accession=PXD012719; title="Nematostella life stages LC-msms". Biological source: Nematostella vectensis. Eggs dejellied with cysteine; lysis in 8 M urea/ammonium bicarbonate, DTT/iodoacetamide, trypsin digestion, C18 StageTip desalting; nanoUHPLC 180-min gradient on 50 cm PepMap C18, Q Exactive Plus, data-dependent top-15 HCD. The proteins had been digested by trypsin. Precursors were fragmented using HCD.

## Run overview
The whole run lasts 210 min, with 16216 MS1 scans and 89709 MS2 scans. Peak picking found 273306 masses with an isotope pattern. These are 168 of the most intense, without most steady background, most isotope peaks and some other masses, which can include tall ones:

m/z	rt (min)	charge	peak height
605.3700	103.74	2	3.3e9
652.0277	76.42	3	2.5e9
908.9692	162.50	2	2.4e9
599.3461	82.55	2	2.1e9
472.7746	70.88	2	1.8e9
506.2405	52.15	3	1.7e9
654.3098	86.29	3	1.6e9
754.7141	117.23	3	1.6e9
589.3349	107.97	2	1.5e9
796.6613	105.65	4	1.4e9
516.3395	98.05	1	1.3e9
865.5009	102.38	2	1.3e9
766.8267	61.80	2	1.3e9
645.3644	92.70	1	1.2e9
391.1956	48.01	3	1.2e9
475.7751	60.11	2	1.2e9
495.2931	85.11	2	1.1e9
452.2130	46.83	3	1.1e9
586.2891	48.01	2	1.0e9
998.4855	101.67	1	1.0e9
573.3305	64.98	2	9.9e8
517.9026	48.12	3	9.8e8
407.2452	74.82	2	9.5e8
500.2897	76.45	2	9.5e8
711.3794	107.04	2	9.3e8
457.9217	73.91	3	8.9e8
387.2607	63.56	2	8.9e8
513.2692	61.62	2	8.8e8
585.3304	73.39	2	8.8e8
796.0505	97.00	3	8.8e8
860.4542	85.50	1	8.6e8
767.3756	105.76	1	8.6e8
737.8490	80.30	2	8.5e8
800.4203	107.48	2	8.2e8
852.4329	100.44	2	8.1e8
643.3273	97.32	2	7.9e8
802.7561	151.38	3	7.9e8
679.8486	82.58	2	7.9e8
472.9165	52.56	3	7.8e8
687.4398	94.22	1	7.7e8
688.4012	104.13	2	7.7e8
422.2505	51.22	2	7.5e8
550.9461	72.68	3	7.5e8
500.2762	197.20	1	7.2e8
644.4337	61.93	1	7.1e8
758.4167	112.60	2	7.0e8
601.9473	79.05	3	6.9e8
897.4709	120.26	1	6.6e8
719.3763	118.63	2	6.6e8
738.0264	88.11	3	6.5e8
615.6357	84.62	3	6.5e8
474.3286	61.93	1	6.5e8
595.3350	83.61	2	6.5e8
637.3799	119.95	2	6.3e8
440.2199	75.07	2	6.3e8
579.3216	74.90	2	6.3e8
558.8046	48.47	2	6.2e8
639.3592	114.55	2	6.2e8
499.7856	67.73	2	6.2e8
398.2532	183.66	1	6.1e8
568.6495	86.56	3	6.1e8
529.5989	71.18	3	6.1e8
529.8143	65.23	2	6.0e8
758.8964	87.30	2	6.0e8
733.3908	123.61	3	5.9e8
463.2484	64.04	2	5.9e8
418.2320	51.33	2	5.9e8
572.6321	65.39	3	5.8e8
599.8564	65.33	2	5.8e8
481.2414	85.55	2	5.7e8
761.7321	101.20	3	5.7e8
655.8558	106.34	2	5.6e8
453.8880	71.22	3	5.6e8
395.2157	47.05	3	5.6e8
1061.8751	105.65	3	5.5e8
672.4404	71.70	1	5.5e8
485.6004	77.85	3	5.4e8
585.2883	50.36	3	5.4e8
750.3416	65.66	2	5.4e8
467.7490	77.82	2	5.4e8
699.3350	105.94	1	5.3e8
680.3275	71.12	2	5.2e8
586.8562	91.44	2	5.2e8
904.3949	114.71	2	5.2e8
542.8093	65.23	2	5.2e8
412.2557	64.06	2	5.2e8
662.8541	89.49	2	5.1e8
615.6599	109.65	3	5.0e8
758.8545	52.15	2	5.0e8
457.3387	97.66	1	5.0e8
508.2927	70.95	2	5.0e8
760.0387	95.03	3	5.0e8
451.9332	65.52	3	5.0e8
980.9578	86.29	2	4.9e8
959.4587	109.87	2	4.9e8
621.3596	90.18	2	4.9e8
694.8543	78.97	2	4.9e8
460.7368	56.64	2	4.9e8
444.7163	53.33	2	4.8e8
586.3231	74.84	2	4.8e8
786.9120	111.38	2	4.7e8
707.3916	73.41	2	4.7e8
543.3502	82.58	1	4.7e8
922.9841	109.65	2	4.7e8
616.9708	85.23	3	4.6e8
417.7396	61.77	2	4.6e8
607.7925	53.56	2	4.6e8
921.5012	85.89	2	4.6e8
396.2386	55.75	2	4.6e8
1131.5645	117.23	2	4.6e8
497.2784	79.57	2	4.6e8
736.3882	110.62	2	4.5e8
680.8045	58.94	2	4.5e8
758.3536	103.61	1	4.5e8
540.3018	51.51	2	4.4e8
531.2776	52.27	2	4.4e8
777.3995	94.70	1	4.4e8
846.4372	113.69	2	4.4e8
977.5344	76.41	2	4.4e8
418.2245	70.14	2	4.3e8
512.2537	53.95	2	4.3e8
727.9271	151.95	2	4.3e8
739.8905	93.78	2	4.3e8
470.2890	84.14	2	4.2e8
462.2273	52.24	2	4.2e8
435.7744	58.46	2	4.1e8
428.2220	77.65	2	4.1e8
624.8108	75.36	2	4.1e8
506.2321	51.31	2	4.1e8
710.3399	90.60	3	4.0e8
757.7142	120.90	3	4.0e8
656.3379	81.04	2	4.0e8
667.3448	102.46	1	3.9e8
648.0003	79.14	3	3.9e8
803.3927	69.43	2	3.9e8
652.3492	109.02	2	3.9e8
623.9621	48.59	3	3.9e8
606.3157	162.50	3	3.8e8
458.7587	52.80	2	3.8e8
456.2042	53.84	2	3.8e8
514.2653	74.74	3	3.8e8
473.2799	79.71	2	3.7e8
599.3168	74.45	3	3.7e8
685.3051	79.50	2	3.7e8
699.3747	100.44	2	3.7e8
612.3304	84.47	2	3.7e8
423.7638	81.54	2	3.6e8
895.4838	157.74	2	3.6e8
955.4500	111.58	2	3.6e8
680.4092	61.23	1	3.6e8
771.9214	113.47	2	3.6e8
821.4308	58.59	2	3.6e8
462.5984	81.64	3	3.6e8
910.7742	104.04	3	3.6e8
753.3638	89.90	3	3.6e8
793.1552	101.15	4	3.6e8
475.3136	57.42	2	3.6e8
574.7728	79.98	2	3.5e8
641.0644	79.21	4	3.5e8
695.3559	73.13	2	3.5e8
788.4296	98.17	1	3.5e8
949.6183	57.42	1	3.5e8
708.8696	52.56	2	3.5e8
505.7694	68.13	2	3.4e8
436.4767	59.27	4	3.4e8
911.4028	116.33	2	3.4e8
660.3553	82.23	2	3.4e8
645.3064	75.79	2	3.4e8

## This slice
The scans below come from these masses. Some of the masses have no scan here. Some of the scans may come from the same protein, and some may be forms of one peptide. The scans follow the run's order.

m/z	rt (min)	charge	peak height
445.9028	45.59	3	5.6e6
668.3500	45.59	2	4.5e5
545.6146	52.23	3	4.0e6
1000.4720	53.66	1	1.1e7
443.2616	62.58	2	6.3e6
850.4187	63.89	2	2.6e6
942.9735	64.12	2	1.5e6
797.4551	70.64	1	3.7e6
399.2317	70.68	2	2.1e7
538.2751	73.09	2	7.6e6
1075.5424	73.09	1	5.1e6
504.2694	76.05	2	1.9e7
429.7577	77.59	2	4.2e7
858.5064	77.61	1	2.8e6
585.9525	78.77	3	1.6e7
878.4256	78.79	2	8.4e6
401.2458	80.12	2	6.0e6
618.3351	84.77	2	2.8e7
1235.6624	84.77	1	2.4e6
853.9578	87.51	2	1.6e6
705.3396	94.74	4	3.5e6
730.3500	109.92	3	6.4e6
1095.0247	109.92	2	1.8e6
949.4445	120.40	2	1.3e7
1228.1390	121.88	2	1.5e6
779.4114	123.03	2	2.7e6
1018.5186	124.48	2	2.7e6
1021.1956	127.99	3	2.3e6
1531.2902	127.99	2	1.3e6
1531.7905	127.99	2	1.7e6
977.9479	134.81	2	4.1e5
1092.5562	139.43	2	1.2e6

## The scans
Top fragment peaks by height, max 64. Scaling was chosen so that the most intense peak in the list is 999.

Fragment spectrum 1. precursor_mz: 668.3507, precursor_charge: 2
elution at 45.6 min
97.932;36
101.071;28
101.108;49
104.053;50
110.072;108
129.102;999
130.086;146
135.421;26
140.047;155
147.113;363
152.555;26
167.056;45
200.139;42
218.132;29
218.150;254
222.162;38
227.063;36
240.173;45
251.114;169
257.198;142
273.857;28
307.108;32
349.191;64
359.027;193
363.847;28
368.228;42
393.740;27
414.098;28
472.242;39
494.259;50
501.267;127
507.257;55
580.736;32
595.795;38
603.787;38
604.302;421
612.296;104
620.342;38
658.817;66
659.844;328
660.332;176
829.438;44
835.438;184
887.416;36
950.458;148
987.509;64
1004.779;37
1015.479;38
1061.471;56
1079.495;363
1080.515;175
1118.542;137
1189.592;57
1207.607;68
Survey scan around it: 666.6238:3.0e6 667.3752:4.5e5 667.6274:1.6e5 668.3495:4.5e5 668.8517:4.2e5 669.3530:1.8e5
Explained peaks: y1+ = 147.113 | y2+ = 218.150 | y3+ = 349.191 | y5+ = 507.257 | y6+ = 620.342 | y9+ = 835.438 | y10+ = 950.458 | y11+ = 1079.495 | y12+ = 1207.607 | y12++ = 604.302 | b2+ = 257.198 | b4+ = 501.267 | b8+ = 829.438 | b10+ = 987.509 | b10++ = 494.259 | b11+ = 1118.542 | b12+ = 1189.592 | y1-H2O+ = 129.102 | y1-NH3+ = 130.086 | y2-H2O+ = 200.139 | y12-NH3++ = 595.795 | b2-NH3+ = 240.173 | b3-H2O+ = 368.228 | a1+ = 101.108 | p-NH3++ = 659.844 | imm. M = 104.053
Top candidate: KKEDSGAISAMAK
Est. probability: 99%
From: Actin-related protein 2/3 complex subunit (NEMVEDRAFT_v1g236117, A7SZA7)

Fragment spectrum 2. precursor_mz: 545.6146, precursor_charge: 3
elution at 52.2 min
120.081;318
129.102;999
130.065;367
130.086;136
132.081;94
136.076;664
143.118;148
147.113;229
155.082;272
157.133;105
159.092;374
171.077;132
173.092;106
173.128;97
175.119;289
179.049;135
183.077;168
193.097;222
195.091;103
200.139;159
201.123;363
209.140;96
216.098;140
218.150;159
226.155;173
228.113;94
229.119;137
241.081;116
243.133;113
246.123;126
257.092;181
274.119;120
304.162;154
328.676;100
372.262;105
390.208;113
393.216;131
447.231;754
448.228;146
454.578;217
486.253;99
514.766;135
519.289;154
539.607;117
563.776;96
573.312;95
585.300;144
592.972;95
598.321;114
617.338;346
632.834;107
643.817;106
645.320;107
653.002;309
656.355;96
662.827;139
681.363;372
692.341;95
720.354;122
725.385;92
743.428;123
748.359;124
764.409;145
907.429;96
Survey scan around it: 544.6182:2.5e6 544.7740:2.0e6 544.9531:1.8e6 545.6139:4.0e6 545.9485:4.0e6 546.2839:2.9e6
Explained peaks: y1+ = 175.119 | y4+ = 390.208 | y5+ = 447.231 | y7+ = 617.338 | y8+ = 764.409 | y12++ = 632.834 | y13++ = 681.363 | y13+++ = 454.578 | b2+ = 274.119 | a2+ = 246.123 | p-H2O+++ = 539.607 | SGA internal = 216.098 | PKEDK internal = 598.321 | imm. F = 120.081 | imm. W = 159.092
Top candidate: WSPKEDKFAVGSGAR
Est. probability: 99%
From: Actin-related protein 2/3 complex subunit (NEMVEDRAFT_v1g236117, A7SZA7)

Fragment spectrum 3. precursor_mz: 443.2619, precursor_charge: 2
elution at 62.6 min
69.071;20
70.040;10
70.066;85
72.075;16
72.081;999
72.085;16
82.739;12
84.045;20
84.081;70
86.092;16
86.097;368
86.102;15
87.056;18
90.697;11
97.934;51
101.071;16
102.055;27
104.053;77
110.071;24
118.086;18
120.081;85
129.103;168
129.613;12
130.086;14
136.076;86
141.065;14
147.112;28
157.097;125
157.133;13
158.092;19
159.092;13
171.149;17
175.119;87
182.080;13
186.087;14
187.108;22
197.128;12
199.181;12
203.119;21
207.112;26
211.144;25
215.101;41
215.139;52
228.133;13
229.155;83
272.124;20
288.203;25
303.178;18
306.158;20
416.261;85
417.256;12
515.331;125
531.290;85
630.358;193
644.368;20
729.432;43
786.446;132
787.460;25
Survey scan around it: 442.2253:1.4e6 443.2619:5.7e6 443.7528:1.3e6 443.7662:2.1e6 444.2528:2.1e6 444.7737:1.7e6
Explained peaks: y1+ = 175.119 | y2+ = 303.178 | y3+ = 416.261 | y4+ = 515.331 | y5+ = 630.358 | y6+ = 729.432 | y7+ = 786.446 | b2+ = 157.097 | y1-NH3+ = 158.092 | a2+ = 129.103 | VD-CO internal = 187.108 | VD internal = 215.101 | GVD internal = 272.124 | imm. V = 72.081 | imm. Q-NH3 = 84.045 | imm. L/I = 86.097 | imm. Q = 101.071
Top candidate: VGVDVLQR
Est. probability: 99%
From: Eukaryotic translation initiation factor 3 subunit F (NEMVEDRAFT_v1g230299, A7SIV6)

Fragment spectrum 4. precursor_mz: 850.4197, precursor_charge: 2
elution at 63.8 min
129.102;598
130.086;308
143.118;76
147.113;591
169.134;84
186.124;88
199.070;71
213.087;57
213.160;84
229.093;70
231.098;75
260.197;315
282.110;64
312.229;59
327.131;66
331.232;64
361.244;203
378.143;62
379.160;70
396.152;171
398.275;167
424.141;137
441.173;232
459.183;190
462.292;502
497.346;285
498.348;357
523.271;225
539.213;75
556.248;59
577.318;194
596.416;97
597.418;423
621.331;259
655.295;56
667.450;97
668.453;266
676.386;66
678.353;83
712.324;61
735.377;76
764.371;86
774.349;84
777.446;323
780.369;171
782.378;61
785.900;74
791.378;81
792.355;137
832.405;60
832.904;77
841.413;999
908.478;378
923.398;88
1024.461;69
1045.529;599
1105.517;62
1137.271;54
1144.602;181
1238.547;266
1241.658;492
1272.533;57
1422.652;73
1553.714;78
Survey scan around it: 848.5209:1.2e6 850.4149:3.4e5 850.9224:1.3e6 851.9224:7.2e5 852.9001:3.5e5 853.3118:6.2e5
Explained peaks: y1+ = 147.113 | y2+ = 260.197 | y3+ = 361.244 | y4+ = 462.292 | y5+ = 577.318 | y6+ = 676.386 | y8+ = 908.478 | y9+ = 1045.529 | y9++ = 523.271 | y10+ = 1144.602 | y11+ = 1241.658 | y11++ = 621.331 | y12++ = 678.353 | y13++ = 735.377 | y14++ = 785.900 | b2+ = 231.098 | b4+ = 459.183 | b7+ = 792.355 | b8+ = 923.398 | b9+ = 1024.461 | b11+ = 1238.547 | b14+ = 1553.714 | y1-H2O+ = 129.102 | y1-NH3+ = 130.086 | b2-H2O+ = 213.087 | b3-H2O+ = 327.131 | b4-H2O+ = 441.173 | b5-NH3+ = 539.213 | b7-H2O+ = 774.349 | b10-H2O+ = 1105.517 | a7+ = 764.371 | p-H2O++ = 841.413 | NN internal = 229.093
Top candidate: ETNNPVHMTVDTTLK
Est. probability: 99%
From: Eukaryotic translation initiation factor 3 subunit F (NEMVEDRAFT_v1g230299, A7SIV6)

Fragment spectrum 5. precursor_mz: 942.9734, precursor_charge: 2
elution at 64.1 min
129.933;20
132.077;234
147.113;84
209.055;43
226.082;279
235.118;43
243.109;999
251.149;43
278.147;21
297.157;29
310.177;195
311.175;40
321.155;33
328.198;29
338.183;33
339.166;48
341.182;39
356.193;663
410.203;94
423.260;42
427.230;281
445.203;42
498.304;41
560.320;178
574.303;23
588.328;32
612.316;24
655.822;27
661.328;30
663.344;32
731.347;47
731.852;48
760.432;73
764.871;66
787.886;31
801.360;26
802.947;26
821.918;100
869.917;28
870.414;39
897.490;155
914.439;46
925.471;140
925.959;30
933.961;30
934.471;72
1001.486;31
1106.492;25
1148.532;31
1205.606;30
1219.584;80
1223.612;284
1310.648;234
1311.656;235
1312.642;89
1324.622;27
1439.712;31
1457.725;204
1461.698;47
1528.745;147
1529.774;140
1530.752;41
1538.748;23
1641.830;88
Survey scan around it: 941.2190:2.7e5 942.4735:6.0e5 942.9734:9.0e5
Explained peaks: y1+ = 147.113 | y2+ = 310.177 | y3+ = 423.260 | y4+ = 560.320 | y6+ = 760.432 | y7+ = 897.490 | y10+ = 1223.612 | y10++ = 612.316 | y11+ = 1310.648 | y11++ = 655.822 | y12+ = 1457.725 | y13+ = 1528.745 | y13++ = 764.871 | y14+ = 1641.830 | b2+ = 243.109 | b3+ = 356.193 | b4+ = 427.230 | b5+ = 574.303 | b6+ = 661.328 | b12+ = 1324.622 | b13+ = 1461.698 | b13++ = 731.347 | b14++ = 787.886 | y10-H2O+ = 1205.606 | y12-H2O+ = 1439.712 | b2-NH3+ = 226.082 | b3-H2O+ = 338.183 | b3-NH3+ = 339.166 | b4-NH3+ = 410.203 | b10-H2O+ = 1106.492 | a3+ = 328.198 | p-NH3++ = 933.961 | HI internal = 251.149 | b13++ iso1 = 731.852 | y11+ iso1 = 1311.656
Top candidate: NQLAFSPNDHTVHIYK via the M+1 peak
Est. probability: 99%
From: Actin-related protein 2/3 complex subunit (NEMVEDRAFT_v1g236117, A7SZA7)

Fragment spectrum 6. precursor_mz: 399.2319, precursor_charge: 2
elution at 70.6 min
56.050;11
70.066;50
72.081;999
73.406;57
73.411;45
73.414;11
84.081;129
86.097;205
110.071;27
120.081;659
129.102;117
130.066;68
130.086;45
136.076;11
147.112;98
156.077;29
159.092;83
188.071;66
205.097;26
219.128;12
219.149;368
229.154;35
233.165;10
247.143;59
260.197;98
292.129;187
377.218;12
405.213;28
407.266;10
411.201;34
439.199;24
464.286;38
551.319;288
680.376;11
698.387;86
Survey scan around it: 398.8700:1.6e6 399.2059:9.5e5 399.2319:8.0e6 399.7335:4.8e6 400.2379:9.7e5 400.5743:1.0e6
Explained peaks: y1+ = 147.112 | y2+ = 260.197 | y3+ = 407.266 | y4+ = 464.286 | y5+ = 551.319 | y6+ = 698.387 | b2+ = 247.143 | y1-H2O+ = 129.102 | y1-NH3+ = 130.086 | y6-H2O+ = 680.376 | a2+ = 219.149 | GF internal = 205.097 | FSG internal = 292.129 | SGFI internal = 405.213 | FSGF internal = 439.199 | imm. V = 72.081 | imm. K-NH3 = 84.081 | imm. L/I = 86.097 | imm. F = 120.081
Top candidate: VFSGFIK
Est. probability: 99%
From: Actin-related protein 2/3 complex subunit (NEMVEDRAFT_v1g236117, A7SZA7)

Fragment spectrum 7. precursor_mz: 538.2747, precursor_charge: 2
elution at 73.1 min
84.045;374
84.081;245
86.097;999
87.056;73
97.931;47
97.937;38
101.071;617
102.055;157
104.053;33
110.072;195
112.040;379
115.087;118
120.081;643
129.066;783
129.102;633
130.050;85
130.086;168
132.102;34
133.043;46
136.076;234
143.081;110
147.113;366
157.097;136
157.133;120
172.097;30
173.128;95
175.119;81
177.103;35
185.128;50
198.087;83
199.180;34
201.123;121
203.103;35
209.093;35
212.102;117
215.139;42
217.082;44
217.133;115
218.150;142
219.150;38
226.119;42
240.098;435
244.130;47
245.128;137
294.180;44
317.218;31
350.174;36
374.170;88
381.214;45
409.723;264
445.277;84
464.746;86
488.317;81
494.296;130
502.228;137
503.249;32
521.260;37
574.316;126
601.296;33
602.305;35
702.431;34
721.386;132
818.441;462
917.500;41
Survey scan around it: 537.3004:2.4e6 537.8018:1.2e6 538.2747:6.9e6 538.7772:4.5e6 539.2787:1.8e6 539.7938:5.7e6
Explained peaks: y1+ = 147.113 | y2+ = 218.150 | y3+ = 317.218 | y4+ = 445.277 | y5+ = 574.316 | y6+ = 721.386 | y7+ = 818.441 | y7++ = 409.723 | b1+ = 130.050 | b4+ = 502.228 | y1-H2O+ = 129.102 | y1-NH3+ = 130.086 | y2-NH3+ = 201.123 | y8-H2O++ = 464.746 | b2-H2O+ = 240.098 | a1+ = 102.055 | PFE internal = 374.170 | PFEQV internal = 601.296 | imm. E-H2O = 84.045 | imm. K-NH3 = 84.081 | imm. Q = 101.071 | imm. F = 120.081
Top candidate: (ac)-SQPFEQVAK
Est. probability: 99%
From: Nuclear transport factor 2 (NEMVEDRAFT_v1g111102, A7SAM4)

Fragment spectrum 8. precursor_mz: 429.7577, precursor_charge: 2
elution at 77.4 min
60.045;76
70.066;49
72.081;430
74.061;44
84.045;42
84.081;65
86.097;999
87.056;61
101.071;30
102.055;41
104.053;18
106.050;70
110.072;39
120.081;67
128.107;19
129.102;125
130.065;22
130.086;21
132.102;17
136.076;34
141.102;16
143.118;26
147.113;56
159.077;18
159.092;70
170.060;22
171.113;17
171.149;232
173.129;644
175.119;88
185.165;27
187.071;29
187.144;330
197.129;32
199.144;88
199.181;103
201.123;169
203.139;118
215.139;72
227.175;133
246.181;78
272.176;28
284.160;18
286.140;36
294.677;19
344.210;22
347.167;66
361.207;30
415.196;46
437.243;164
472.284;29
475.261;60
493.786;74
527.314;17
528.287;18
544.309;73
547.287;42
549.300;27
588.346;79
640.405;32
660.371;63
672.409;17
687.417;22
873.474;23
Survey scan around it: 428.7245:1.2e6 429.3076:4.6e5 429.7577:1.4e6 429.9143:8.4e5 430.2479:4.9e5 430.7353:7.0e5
Explained peaks: y1+ = 147.113 | y2+ = 246.181 | y3+ = 361.207 | y4+ = 547.287 | y5+ = 660.371 | b2+ = 199.144 | y1-H2O+ = 129.102 | y1-NH3+ = 130.086 | a2+ = 171.149 | IWD internal = 415.196 | imm. V = 72.081 | imm. K-NH3 = 84.081 | imm. L/I = 86.097 | imm. W = 159.092
Top candidate: VVIWDVK
Est. probability: 95%
From: Actin-related protein 2/3 complex subunit (NEMVEDRAFT_v1g236117, A7SZA7)

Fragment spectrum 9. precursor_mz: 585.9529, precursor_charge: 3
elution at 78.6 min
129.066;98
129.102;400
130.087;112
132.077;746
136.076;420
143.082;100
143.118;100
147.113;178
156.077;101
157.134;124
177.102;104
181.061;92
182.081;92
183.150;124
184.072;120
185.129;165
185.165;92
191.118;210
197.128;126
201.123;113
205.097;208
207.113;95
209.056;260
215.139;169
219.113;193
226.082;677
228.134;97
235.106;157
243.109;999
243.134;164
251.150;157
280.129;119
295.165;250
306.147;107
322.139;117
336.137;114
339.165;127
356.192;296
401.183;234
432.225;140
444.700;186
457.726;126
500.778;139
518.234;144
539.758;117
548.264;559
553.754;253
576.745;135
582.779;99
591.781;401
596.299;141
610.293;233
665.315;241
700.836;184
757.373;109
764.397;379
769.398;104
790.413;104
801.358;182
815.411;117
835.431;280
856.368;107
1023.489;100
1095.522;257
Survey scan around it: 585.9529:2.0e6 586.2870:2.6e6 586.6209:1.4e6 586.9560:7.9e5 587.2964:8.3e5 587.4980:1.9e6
Explained peaks: y1+ = 182.081 | y2+ = 295.165 | y3+ = 432.225 | y6+ = 769.398 | y9+ = 1095.522 | y9++ = 548.264 | y10++ = 591.781 | y11++ = 665.315 | y12++ = 700.836 | y13++ = 757.373 | b2+ = 243.109 | b3+ = 356.192 | y10-H2O++ = 582.779 | b2-NH3+ = 226.082 | b3-NH3+ = 339.165 | b10-H2O++ = 553.754 | LA-CO internal = 157.134 | LA internal = 185.129 | AF-CO internal = 191.118 | TV internal = 201.123 | FS-CO internal = 207.113 | AF internal = 219.113 | FS internal = 235.106 | HI internal = 251.150 | AFS internal = 306.147 | imm. Y = 136.076
Top candidate: NQLAFSPNDHTVHIY
Est. probability: 99%
From: Actin-related protein 2/3 complex subunit (NEMVEDRAFT_v1g236117, A7SZA7)

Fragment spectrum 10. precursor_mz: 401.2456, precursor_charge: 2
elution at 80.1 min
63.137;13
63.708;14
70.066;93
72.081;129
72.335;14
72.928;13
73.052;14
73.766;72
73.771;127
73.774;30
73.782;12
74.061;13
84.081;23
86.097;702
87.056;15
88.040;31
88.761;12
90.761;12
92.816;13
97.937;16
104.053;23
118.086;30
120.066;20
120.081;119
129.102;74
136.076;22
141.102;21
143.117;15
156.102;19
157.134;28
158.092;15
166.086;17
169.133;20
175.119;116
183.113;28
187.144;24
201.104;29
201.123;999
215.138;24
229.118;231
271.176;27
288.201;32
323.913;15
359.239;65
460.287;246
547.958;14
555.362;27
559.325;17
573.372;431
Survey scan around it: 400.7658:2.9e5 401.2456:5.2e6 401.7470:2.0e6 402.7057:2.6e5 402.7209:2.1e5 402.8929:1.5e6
Explained peaks: y1+ = 175.119 | y2+ = 288.201 | y3+ = 359.239 | y4+ = 460.287 | y5+ = 573.372 | b2+ = 229.118 | y1-NH3+ = 158.092 | y2-NH3+ = 271.176 | y5-H2O+ = 555.362 | a1+ = 88.040 | a2+ = 201.123 | LT-CO internal = 187.144 | LT internal = 215.138 | imm. T = 74.061 | imm. L/I = 86.097
Top candidate: DILTAIR
Est. probability: 98%
From: dynamin GTPase (NEMVEDRAFT_v1g191557, A7SN34)

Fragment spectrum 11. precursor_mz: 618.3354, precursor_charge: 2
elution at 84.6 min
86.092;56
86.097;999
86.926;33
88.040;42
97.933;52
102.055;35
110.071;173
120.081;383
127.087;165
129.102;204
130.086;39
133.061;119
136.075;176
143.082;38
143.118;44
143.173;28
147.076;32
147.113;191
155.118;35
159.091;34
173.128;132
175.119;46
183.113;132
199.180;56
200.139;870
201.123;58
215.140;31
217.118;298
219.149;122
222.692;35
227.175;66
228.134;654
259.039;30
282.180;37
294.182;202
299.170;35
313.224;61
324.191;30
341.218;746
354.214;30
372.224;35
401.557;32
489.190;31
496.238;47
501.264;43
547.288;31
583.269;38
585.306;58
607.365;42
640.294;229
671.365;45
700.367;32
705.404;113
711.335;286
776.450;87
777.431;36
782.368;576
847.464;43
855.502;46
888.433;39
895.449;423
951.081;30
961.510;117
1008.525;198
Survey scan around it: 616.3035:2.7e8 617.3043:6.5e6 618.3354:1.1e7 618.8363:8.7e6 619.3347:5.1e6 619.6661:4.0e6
Explained peaks: y1+ = 147.113 | y2+ = 294.182 | y4+ = 496.238 | y5+ = 583.269 | y6+ = 640.294 | y7+ = 711.335 | y8+ = 782.368 | y9+ = 895.449 | y10+ = 1008.525 | b2+ = 228.134 | b3+ = 341.218 | y1-H2O+ = 129.102 | y1-NH3+ = 130.086 | b3-NH3+ = 324.191 | a2+ = 200.139 | a3+ = 313.224 | AA internal = 143.082 | LL-CO internal = 199.180 | LL internal = 227.175 | imm. L/I = 86.097 | imm. D = 88.040 | imm. F = 120.081
Top candidate: NLLLAAGSSDFK
Est. probability: 99%
From: Actin-related protein 2/3 complex subunit (NEMVEDRAFT_v1g236117, A7SZA7)

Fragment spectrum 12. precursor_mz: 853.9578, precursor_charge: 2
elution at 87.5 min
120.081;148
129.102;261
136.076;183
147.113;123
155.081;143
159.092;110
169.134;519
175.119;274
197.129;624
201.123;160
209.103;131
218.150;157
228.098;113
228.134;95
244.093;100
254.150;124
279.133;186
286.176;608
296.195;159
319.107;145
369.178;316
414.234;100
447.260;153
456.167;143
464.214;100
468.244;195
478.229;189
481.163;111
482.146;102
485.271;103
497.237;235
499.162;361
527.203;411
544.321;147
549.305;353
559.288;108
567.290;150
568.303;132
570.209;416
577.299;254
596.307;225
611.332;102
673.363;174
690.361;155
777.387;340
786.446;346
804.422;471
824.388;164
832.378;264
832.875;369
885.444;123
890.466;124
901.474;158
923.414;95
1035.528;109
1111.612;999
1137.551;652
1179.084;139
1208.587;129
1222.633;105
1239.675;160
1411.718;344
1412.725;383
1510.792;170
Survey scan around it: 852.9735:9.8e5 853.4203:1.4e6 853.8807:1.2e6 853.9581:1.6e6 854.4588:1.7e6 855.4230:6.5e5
Explained peaks: y1+ = 175.119 | y4+ = 544.321 | y5+ = 673.363 | y6+ = 786.446 | y7+ = 901.474 | y9+ = 1111.612 | y10+ = 1239.675 | y12+ = 1411.718 | y13+ = 1510.792 | y14++ = 804.422 | b2+ = 197.129 | b3+ = 296.195 | b5+ = 468.244 | b6+ = 596.307 | y10-NH3+ = 1222.633 | y10-H2O++ = 611.332 | a2+ = 169.134 | PVG internal = 254.150 | PVGD internal = 369.178 | PVGDQ internal = 497.237 | y12+ iso1 = 1412.725
Top candidate: VPVGDQPLDIEQQIR
Est. probability: 99%
From: dynamin GTPase (NEMVEDRAFT_v1g191557, A7SN34)

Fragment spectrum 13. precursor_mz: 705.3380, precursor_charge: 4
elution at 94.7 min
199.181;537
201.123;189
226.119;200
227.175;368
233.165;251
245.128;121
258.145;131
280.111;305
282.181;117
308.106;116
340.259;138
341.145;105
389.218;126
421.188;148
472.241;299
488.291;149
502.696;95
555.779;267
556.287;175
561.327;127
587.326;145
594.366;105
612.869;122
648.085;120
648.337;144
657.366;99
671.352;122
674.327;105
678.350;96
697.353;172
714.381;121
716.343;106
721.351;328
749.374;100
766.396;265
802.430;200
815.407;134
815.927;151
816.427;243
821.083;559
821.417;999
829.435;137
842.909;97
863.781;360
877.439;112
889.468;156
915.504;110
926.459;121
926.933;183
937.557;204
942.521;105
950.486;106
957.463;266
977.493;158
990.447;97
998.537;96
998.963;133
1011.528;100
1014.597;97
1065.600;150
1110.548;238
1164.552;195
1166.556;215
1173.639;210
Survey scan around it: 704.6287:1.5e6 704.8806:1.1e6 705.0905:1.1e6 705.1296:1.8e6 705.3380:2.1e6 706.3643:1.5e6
Explained peaks: y5+ = 561.327 | y6+ = 721.351 | y8+ = 877.439 | y11+ = 1164.552 | y14++ = 749.374 | b2+ = 308.106 | b3+ = 421.188 | b18++ = 998.963 | y2-H2O+ = 258.145 | a2+ = 280.111
Top candidate: C(cam)FLIHSGVEEFPHVSEAGVC(cam)TALEK via the M+2 peak
Est. probability: 90%
From: allantoinase (NEMVEDRAFT_v1g158591, A7RH45)

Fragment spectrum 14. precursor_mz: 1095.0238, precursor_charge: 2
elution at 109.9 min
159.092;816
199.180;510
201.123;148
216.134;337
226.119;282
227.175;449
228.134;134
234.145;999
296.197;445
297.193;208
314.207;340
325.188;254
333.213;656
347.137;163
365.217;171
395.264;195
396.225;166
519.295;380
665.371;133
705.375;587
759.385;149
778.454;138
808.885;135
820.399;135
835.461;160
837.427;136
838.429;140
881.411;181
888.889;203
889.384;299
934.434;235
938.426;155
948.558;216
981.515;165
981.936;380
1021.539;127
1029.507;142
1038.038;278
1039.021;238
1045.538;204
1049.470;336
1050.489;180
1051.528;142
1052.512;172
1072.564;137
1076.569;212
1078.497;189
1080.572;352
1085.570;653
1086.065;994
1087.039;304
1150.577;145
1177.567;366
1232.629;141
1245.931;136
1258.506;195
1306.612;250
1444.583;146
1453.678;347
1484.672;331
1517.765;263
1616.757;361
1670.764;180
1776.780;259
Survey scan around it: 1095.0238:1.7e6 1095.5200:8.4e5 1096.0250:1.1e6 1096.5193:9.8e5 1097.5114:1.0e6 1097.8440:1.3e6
Explained peaks: y2+ = 234.145 | y3+ = 333.213 | y4+ = 519.295 | y5+ = 705.375 | y6+ = 820.399 | y7+ = 934.434 | y8+ = 1049.470 | y9+ = 1177.567 | y10+ = 1306.612 | y11+ = 1453.678 | y12+ = 1616.757 | y12++ = 808.885 | y13+ = 1776.780 | y13++ = 888.889 | y14++ = 938.426 | y15++ = 981.936 | b2+ = 227.175 | b3+ = 314.207 | b12+ = 1484.672 | b13+ = 1670.764 | y2-H2O+ = 216.134 | b3-H2O+ = 296.197 | b4-H2O+ = 395.264 | a2+ = 199.180 | IS internal = 201.123 | SVC(cam) internal = 347.137 | imm. W = 159.092 | y13++ iso1 = 889.384
Top candidate: LISVC(cam)YFEKDNDWWVSK
Est. probability: 99%
From: Actin-related protein 2/3 complex subunit (NEMVEDRAFT_v1g236117, A7SZA7)

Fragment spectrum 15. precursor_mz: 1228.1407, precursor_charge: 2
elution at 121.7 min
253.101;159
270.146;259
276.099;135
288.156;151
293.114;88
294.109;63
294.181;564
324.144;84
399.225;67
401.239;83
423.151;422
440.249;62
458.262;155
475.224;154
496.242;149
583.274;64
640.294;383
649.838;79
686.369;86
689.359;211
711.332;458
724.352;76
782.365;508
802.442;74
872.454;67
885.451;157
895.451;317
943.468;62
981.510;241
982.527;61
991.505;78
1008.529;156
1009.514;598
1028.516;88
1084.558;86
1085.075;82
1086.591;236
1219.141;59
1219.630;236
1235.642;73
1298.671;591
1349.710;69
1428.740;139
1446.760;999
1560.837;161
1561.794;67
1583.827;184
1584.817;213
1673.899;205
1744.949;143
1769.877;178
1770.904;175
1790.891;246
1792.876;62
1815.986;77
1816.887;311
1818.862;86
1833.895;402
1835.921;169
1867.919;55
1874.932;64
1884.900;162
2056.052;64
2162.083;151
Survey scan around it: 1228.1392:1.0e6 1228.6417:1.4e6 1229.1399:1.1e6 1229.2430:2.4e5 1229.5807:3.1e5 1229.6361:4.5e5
Compared with scan 11, this peptide measures about 1219.61 Da heavier. Shared peaks include that scan's y2+, y4+, y5+, y6+, y7+, y8+, y9+ and y10+. Moved by the same mass: scan 11's b3+ to 1560.837 (b14+ here).
Explained peaks: y2+ = 294.181 | y4+ = 496.242 | y5+ = 583.274 | y6+ = 640.294 | y7+ = 711.332 | y8+ = 782.365 | y9+ = 895.451 | y10+ = 1008.529 | y12+ = 1235.642 | y13+ = 1349.710 | y14+ = 1446.760 | y15+ = 1583.827 | y16+ = 1769.877 | y16++ = 885.451 | y17+ = 1884.900 | y20++ = 1084.558 | b3+ = 288.156 | b4+ = 401.239 | b5+ = 458.262 | b7+ = 686.369 | b8+ = 872.454 | b9+ = 1009.514 | b14+ = 1560.837 | b15+ = 1673.899 | b16+ = 1744.949 | b17+ = 1815.986 | b21+ = 2162.083 | y14-H2O+ = 1428.740 | y17-NH3+ = 1867.919 | b3-H2O+ = 270.146 | b5-H2O+ = 440.249 | b9-H2O+ = 991.505 | a9+ = 981.510 | p-H2O++ = 1219.141 | p-NH3++ = 1219.630 | WH internal = 324.144 | LGID internal = 399.225 | y15+ iso1 = 1584.817
Top candidate: STVLGIDWHPNNLLLAAGSSDFK
Est. probability: 99%
From: Actin-related protein 2/3 complex subunit (NEMVEDRAFT_v1g236117, A7SZA7)

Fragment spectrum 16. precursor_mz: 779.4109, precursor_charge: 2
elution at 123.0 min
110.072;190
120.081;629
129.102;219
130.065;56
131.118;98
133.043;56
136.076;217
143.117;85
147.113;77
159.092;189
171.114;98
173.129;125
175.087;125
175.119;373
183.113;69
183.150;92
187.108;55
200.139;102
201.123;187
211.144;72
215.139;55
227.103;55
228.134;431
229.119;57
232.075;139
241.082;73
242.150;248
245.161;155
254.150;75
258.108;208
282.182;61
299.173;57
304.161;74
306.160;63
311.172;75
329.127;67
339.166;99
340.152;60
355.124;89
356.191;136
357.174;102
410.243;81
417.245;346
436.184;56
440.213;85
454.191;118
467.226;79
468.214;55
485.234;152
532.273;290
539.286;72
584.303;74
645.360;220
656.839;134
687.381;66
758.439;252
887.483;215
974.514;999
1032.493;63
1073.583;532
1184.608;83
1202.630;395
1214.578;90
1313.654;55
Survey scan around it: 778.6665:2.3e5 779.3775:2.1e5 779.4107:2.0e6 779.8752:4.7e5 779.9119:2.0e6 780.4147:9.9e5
Explained peaks: y1+ = 175.119 | y2+ = 304.161 | y3+ = 417.245 | y4+ = 532.273 | y5+ = 645.360 | y6+ = 758.439 | y7+ = 887.483 | y8+ = 974.514 | y9+ = 1073.583 | y10+ = 1202.630 | b3+ = 228.134 | b4+ = 356.191 | b5+ = 485.234 | b6+ = 584.303 | y10-H2O+ = 1184.608 | y11-NH3+ = 1313.654 | y11-H2O++ = 656.839 | b4-NH3+ = 339.166 | b5-H2O+ = 467.226 | a3+ = 200.139 | GL-CO internal = 143.117 | GL internal = 171.114 | VS internal = 187.108 | EV-CO internal = 201.123 | EV internal = 229.119 | LQ internal = 242.150 | QE internal = 258.108 | GLQ internal = 299.173 | QEV internal = 357.174
Top candidate: GGLQEVSELLDLER
Est. probability: 99%
From: poly(A)-specific ribonuclease (NEMVEDRAFT_v1g189578, A7SGF4)

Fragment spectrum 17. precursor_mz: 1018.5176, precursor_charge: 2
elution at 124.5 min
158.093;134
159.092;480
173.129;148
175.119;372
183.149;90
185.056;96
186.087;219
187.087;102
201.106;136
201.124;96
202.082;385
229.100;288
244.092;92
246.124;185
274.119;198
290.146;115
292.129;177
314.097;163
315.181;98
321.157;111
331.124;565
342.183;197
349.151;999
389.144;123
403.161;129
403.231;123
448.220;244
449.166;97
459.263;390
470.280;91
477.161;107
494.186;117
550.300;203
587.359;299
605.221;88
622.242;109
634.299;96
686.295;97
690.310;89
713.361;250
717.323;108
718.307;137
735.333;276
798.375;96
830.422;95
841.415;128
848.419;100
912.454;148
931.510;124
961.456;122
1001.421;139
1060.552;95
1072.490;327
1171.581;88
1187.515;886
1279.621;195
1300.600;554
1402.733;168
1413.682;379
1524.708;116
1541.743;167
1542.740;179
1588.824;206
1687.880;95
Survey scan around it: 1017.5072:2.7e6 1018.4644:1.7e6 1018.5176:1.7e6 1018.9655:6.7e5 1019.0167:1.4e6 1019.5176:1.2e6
Explained peaks: y4+ = 459.263 | y5+ = 587.359 | y8+ = 931.510 | y9+ = 1060.552 | y12+ = 1402.733 | y13+ = 1588.824 | y14+ = 1687.880 | b2+ = 186.087 | b3+ = 349.151 | b4+ = 448.220 | b5+ = 634.299 | y10-NH3+ = 1171.581 | b7-H2O+ = 830.422 | a2+ = 158.093 | a3+ = 321.157 | PML internal = 342.183 | KPML internal = 470.280 | imm. W = 159.092
Top candidate: NAYVWTLQEGTWKPMLV
Est. probability: 99%
From: Actin-related protein 2/3 complex subunit (NEMVEDRAFT_v1g236117, A7SZA7)

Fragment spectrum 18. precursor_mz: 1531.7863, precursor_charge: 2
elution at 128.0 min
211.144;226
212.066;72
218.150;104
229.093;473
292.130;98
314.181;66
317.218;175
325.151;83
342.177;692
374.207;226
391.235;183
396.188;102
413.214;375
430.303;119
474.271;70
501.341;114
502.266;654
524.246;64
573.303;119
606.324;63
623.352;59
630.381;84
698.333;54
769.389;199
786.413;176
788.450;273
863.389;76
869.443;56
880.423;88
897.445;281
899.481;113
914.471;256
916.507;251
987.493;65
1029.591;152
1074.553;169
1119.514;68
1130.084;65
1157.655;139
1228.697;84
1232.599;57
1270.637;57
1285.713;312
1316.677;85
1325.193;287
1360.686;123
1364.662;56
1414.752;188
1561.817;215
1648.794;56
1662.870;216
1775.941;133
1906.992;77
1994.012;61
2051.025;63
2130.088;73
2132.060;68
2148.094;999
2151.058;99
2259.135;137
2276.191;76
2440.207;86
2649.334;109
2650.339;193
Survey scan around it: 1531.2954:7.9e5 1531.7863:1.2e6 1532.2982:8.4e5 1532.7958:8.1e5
Explained peaks: y2+ = 218.150 | y3+ = 317.218 | y4+ = 430.303 | y5+ = 501.341 | y6+ = 630.381 | y8+ = 788.450 | y9+ = 916.507 | y10+ = 1029.591 | y11+ = 1157.655 | y12+ = 1228.697 | y13+ = 1285.713 | y14+ = 1414.752 | y15+ = 1561.817 | y16+ = 1662.870 | y17+ = 1775.941 | y18+ = 1906.992 | y19+ = 1994.012 | y20+ = 2051.025 | y21+ = 2148.094 | y21++ = 1074.553 | y25+ = 2649.334 | y25++ = 1325.193 | y26++ = 1360.686 | b2+ = 229.093 | b3+ = 342.177 | b4+ = 413.214 | b6+ = 623.352 | b7+ = 786.413 | b8+ = 914.471 | y9-NH3+ = 899.481 | y21-H2O+ = 2130.088 | y22-NH3+ = 2259.135 | y25-NH3++ = 1316.677 | b2-NH3+ = 212.066 | b3-NH3+ = 325.151 | b4-NH3+ = 396.188 | b6-NH3+ = 606.324 | b7-NH3+ = 769.389 | b8-NH3+ = 897.445 | a3+ = 314.181 | PL internal = 211.144 | YQ internal = 292.130 | PLY internal = 374.207 | PLYQ internal = 502.266 | y25+ iso1 = 2650.339
Top candidate: NNLAPLYQPGSMLTFEGAQIQGTEAIVAK via the M+1 peak
Est. probability: 99%
From: Nuclear transport factor 2 (NEMVEDRAFT_v1g111102, A7SAM4)

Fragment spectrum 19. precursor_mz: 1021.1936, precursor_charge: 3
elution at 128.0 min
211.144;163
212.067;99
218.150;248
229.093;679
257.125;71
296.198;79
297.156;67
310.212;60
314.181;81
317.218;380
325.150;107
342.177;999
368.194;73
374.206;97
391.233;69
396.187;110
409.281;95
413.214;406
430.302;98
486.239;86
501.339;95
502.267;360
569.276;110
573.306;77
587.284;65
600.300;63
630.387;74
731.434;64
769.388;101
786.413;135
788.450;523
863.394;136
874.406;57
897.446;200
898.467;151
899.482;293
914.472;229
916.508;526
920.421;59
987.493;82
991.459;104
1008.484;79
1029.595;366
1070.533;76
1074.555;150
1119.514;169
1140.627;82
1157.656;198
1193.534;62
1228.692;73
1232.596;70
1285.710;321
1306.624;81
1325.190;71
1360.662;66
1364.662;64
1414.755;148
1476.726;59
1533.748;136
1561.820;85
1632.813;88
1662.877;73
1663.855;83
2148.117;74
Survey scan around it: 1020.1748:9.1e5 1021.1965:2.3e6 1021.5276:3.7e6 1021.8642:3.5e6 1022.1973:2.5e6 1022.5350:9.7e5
Explained peaks: y2+ = 218.150 | y3+ = 317.218 | y4+ = 430.302 | y5+ = 501.339 | y6+ = 630.387 | y7+ = 731.434 | y8+ = 788.450 | y9+ = 916.508 | y10+ = 1029.595 | y11+ = 1157.656 | y12+ = 1228.692 | y13+ = 1285.710 | y14+ = 1414.755 | y15+ = 1561.820 | y16+ = 1662.877 | y21+ = 2148.117 | y21++ = 1074.555 | y25++ = 1325.190 | b2+ = 229.093 | b3+ = 342.177 | b4+ = 413.214 | b7+ = 786.413 | b8+ = 914.472 | y9-NH3+ = 899.482 | y11-NH3+ = 1140.627 | b2-NH3+ = 212.067 | b3-NH3+ = 325.150 | b4-NH3+ = 396.187 | b7-NH3+ = 769.388 | b8-NH3+ = 897.446 | a3+ = 314.181 | PL internal = 211.144 | GAQ internal = 257.125 | PLY internal = 374.206 | PGSML internal = 486.239 | PLYQ internal = 502.267 | PGSMLT internal = 587.284
Top candidate: NNLAPLYQPGSMLTFEGAQIQGTEAIVAK
Est. probability: 99%
From: Nuclear transport factor 2 (NEMVEDRAFT_v1g111102, A7SAM4)

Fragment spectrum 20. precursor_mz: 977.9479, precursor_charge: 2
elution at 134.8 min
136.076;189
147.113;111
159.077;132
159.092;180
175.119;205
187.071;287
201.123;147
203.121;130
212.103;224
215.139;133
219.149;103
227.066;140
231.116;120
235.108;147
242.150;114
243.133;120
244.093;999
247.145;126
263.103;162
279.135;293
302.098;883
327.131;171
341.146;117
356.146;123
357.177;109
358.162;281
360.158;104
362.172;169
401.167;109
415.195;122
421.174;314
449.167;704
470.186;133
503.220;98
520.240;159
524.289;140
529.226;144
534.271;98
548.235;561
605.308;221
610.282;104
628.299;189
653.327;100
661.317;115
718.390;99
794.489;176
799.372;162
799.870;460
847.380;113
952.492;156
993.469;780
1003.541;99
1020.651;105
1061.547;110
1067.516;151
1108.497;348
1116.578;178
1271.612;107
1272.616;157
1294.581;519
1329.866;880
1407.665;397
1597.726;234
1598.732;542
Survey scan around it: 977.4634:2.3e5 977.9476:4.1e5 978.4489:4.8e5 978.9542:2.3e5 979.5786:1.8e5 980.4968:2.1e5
Explained peaks: y1+ = 147.113 | y4+ = 524.289 | y5+ = 653.327 | y8+ = 993.469 | y9+ = 1108.497 | y10+ = 1294.581 | y11+ = 1407.665 | b2+ = 187.071 | b3+ = 302.098 | b4+ = 449.167 | b5+ = 548.235 | b6+ = 661.317 | a2+ = 159.077 | a4+ = 421.174 | a5+ = 520.240 | DPN internal = 327.131 | PNE internal = 341.146 | DFV internal = 362.172 | IWD internal = 415.195 | PNEE internal = 470.186 | imm. W = 159.092
Top candidate: DADFVIWDPNEEFMVK
Est. probability: 99%
From: allantoinase (NEMVEDRAFT_v1g158591, A7RH45)

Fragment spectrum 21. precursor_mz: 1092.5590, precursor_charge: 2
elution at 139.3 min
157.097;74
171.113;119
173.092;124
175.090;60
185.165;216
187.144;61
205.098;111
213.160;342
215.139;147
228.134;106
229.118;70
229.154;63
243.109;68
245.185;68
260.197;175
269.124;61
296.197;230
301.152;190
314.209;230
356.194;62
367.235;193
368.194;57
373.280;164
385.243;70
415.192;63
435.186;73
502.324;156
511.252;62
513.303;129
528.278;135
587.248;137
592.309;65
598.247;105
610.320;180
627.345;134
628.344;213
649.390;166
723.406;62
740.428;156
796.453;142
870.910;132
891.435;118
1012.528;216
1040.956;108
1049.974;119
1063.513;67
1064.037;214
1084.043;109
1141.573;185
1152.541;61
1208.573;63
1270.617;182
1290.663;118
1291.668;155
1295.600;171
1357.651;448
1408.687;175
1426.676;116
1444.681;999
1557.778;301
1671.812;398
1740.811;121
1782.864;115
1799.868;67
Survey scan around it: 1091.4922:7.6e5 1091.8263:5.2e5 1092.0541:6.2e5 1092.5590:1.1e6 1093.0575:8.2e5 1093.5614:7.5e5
Explained peaks: y2+ = 260.197 | y3+ = 373.280 | y4+ = 502.324 | y5+ = 649.390 | y6+ = 796.453 | y8+ = 1012.528 | y9+ = 1141.573 | y10+ = 1270.617 | y11+ = 1357.651 | y12+ = 1444.681 | y13+ = 1557.778 | y14+ = 1671.812 | y15+ = 1799.868 | b2+ = 213.160 | b3+ = 314.209 | b4+ = 385.243 | b5+ = 513.303 | b6+ = 627.345 | b7+ = 740.428 | y12-H2O+ = 1426.676 | y15-H2O++ = 891.435 | b3-H2O+ = 296.197 | b4-H2O+ = 367.235 | b6-NH3+ = 610.320 | b7-NH3+ = 723.406 | a2+ = 185.165 | p-NH3++ = 1084.043 | TA internal = 173.092 | LT-CO internal = 187.144 | LT internal = 215.139 | NL internal = 228.134 | QN internal = 243.109 | TAQ internal = 301.152 | QNL internal = 356.194 | TAQN internal = 415.192
Top candidate: VLTAQNLSSEESEFFELLK
Est. probability: 99%
From: poly(A)-specific ribonuclease (NEMVEDRAFT_v1g189578, A7SGF4)

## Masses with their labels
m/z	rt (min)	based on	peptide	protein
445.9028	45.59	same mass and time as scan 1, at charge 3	KKEDSGAISAMAK	Actin-related protein 2/3 complex subunit (A7SZA7)
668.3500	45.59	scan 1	KKEDSGAISAMAK	Actin-related protein 2/3 complex subunit (A7SZA7)
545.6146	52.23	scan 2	WSPKEDKFAVGSGAR	Actin-related protein 2/3 complex subunit (A7SZA7)
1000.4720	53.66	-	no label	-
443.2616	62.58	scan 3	VGVDVLQR	Eukaryotic translation initiation factor 3 subunit F (A7SIV6)
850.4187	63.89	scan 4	ETNNPVHMTVDTTLK	Eukaryotic translation initiation factor 3 subunit F (A7SIV6)
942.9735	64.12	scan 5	NQLAFSPNDHTVHIYK via the M+1 peak	Actin-related protein 2/3 complex subunit (A7SZA7)
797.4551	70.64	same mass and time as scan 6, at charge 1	VFSGFIK	Actin-related protein 2/3 complex subunit (A7SZA7)
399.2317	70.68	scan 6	VFSGFIK	Actin-related protein 2/3 complex subunit (A7SZA7)
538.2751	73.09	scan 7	(ac)-SQPFEQVAK	Nuclear transport factor 2 (A7SAM4)
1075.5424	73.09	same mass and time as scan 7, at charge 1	(ac)-SQPFEQVAK	Nuclear transport factor 2 (A7SAM4)
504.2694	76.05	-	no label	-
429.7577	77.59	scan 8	VVIWDVK	Actin-related protein 2/3 complex subunit (A7SZA7)
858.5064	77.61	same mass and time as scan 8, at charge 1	VVIWDVK	Actin-related protein 2/3 complex subunit (A7SZA7)
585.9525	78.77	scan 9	NQLAFSPNDHTVHIY	Actin-related protein 2/3 complex subunit (A7SZA7)
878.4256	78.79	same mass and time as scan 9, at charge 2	NQLAFSPNDHTVHIY	Actin-related protein 2/3 complex subunit (A7SZA7)
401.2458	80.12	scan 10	DILTAIR	dynamin GTPase (A7SN34)
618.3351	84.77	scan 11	NLLLAAGSSDFK	Actin-related protein 2/3 complex subunit (A7SZA7)
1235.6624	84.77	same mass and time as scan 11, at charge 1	NLLLAAGSSDFK	Actin-related protein 2/3 complex subunit (A7SZA7)
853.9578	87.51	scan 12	VPVGDQPLDIEQQIR	dynamin GTPase (A7SN34)
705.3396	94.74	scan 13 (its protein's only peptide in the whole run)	C(cam)FLIHSGVEEFPHVSEAGVC(cam)TALEK via the M+2 peak	allantoinase (A7RH45) (rests on one peptide)
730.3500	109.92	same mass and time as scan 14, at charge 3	LISVC(cam)YFEKDNDWWVSK	Actin-related protein 2/3 complex subunit (A7SZA7)
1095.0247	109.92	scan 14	LISVC(cam)YFEKDNDWWVSK	Actin-related protein 2/3 complex subunit (A7SZA7)
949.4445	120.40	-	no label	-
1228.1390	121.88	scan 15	STVLGIDWHPNNLLLAAGSSDFK	Actin-related protein 2/3 complex subunit (A7SZA7)
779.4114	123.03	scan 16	GGLQEVSELLDLER	poly(A)-specific ribonuclease (A7SGF4)
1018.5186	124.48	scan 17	NAYVWTLQEGTWKPMLV	Actin-related protein 2/3 complex subunit (A7SZA7)
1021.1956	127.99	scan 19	NNLAPLYQPGSMLTFEGAQIQGTEAIVAK	Nuclear transport factor 2 (A7SAM4)
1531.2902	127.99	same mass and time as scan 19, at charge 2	NNLAPLYQPGSMLTFEGAQIQGTEAIVAK	Nuclear transport factor 2 (A7SAM4)
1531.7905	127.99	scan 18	NNLAPLYQPGSMLTFEGAQIQGTEAIVAK via the M+1 peak	Nuclear transport factor 2 (A7SAM4)
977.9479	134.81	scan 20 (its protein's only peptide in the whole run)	DADFVIWDPNEEFMVK	allantoinase (A7RH45) (rests on one peptide)
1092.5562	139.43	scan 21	VLTAQNLSSEESEFFELLK	poly(A)-specific ribonuclease (A7SGF4)

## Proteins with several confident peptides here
- Scans 1, 2, 5, 6, 8, 9, 11, 14, 15 and 17: 10 peptides of Actin-related protein 2/3 complex subunit (NEMVEDRAFT_v1g236117, A7SZA7). These scans cover residues 24-39, 78-94, 107-138, 146-168, 171-177, 294-306 and 357-363 of its 375 residues.
- Scans 3 and 4: 2 peptides of Eukaryotic translation initiation factor 3 subunit F (NEMVEDRAFT_v1g230299, A7SIV6). These scans cover residues 109-123 and 163-170 of its 274 residues.
- Scans 7, 18 and 19: 2 peptides of Nuclear transport factor 2 (NEMVEDRAFT_v1g111102, A7SAM4). These scans cover residues 2-10 and 25-53 of its 125 residues.
- Scans 10 and 12: 2 peptides of dynamin GTPase (NEMVEDRAFT_v1g191557, A7SN34). These scans cover residues 162-176 and 400-406 of its 718 residues.
- Scans 13 and 20: 2 peptides of allantoinase (NEMVEDRAFT_v1g158591, A7RH45). These scans cover residues 96-120 and 328-343 of its 397 residues.
- Scans 16 and 21: 2 peptides of poly(A)-specific ribonuclease (NEMVEDRAFT_v1g189578, A7SGF4). These scans cover residues 165-183 and 204-217 of its 277 residues.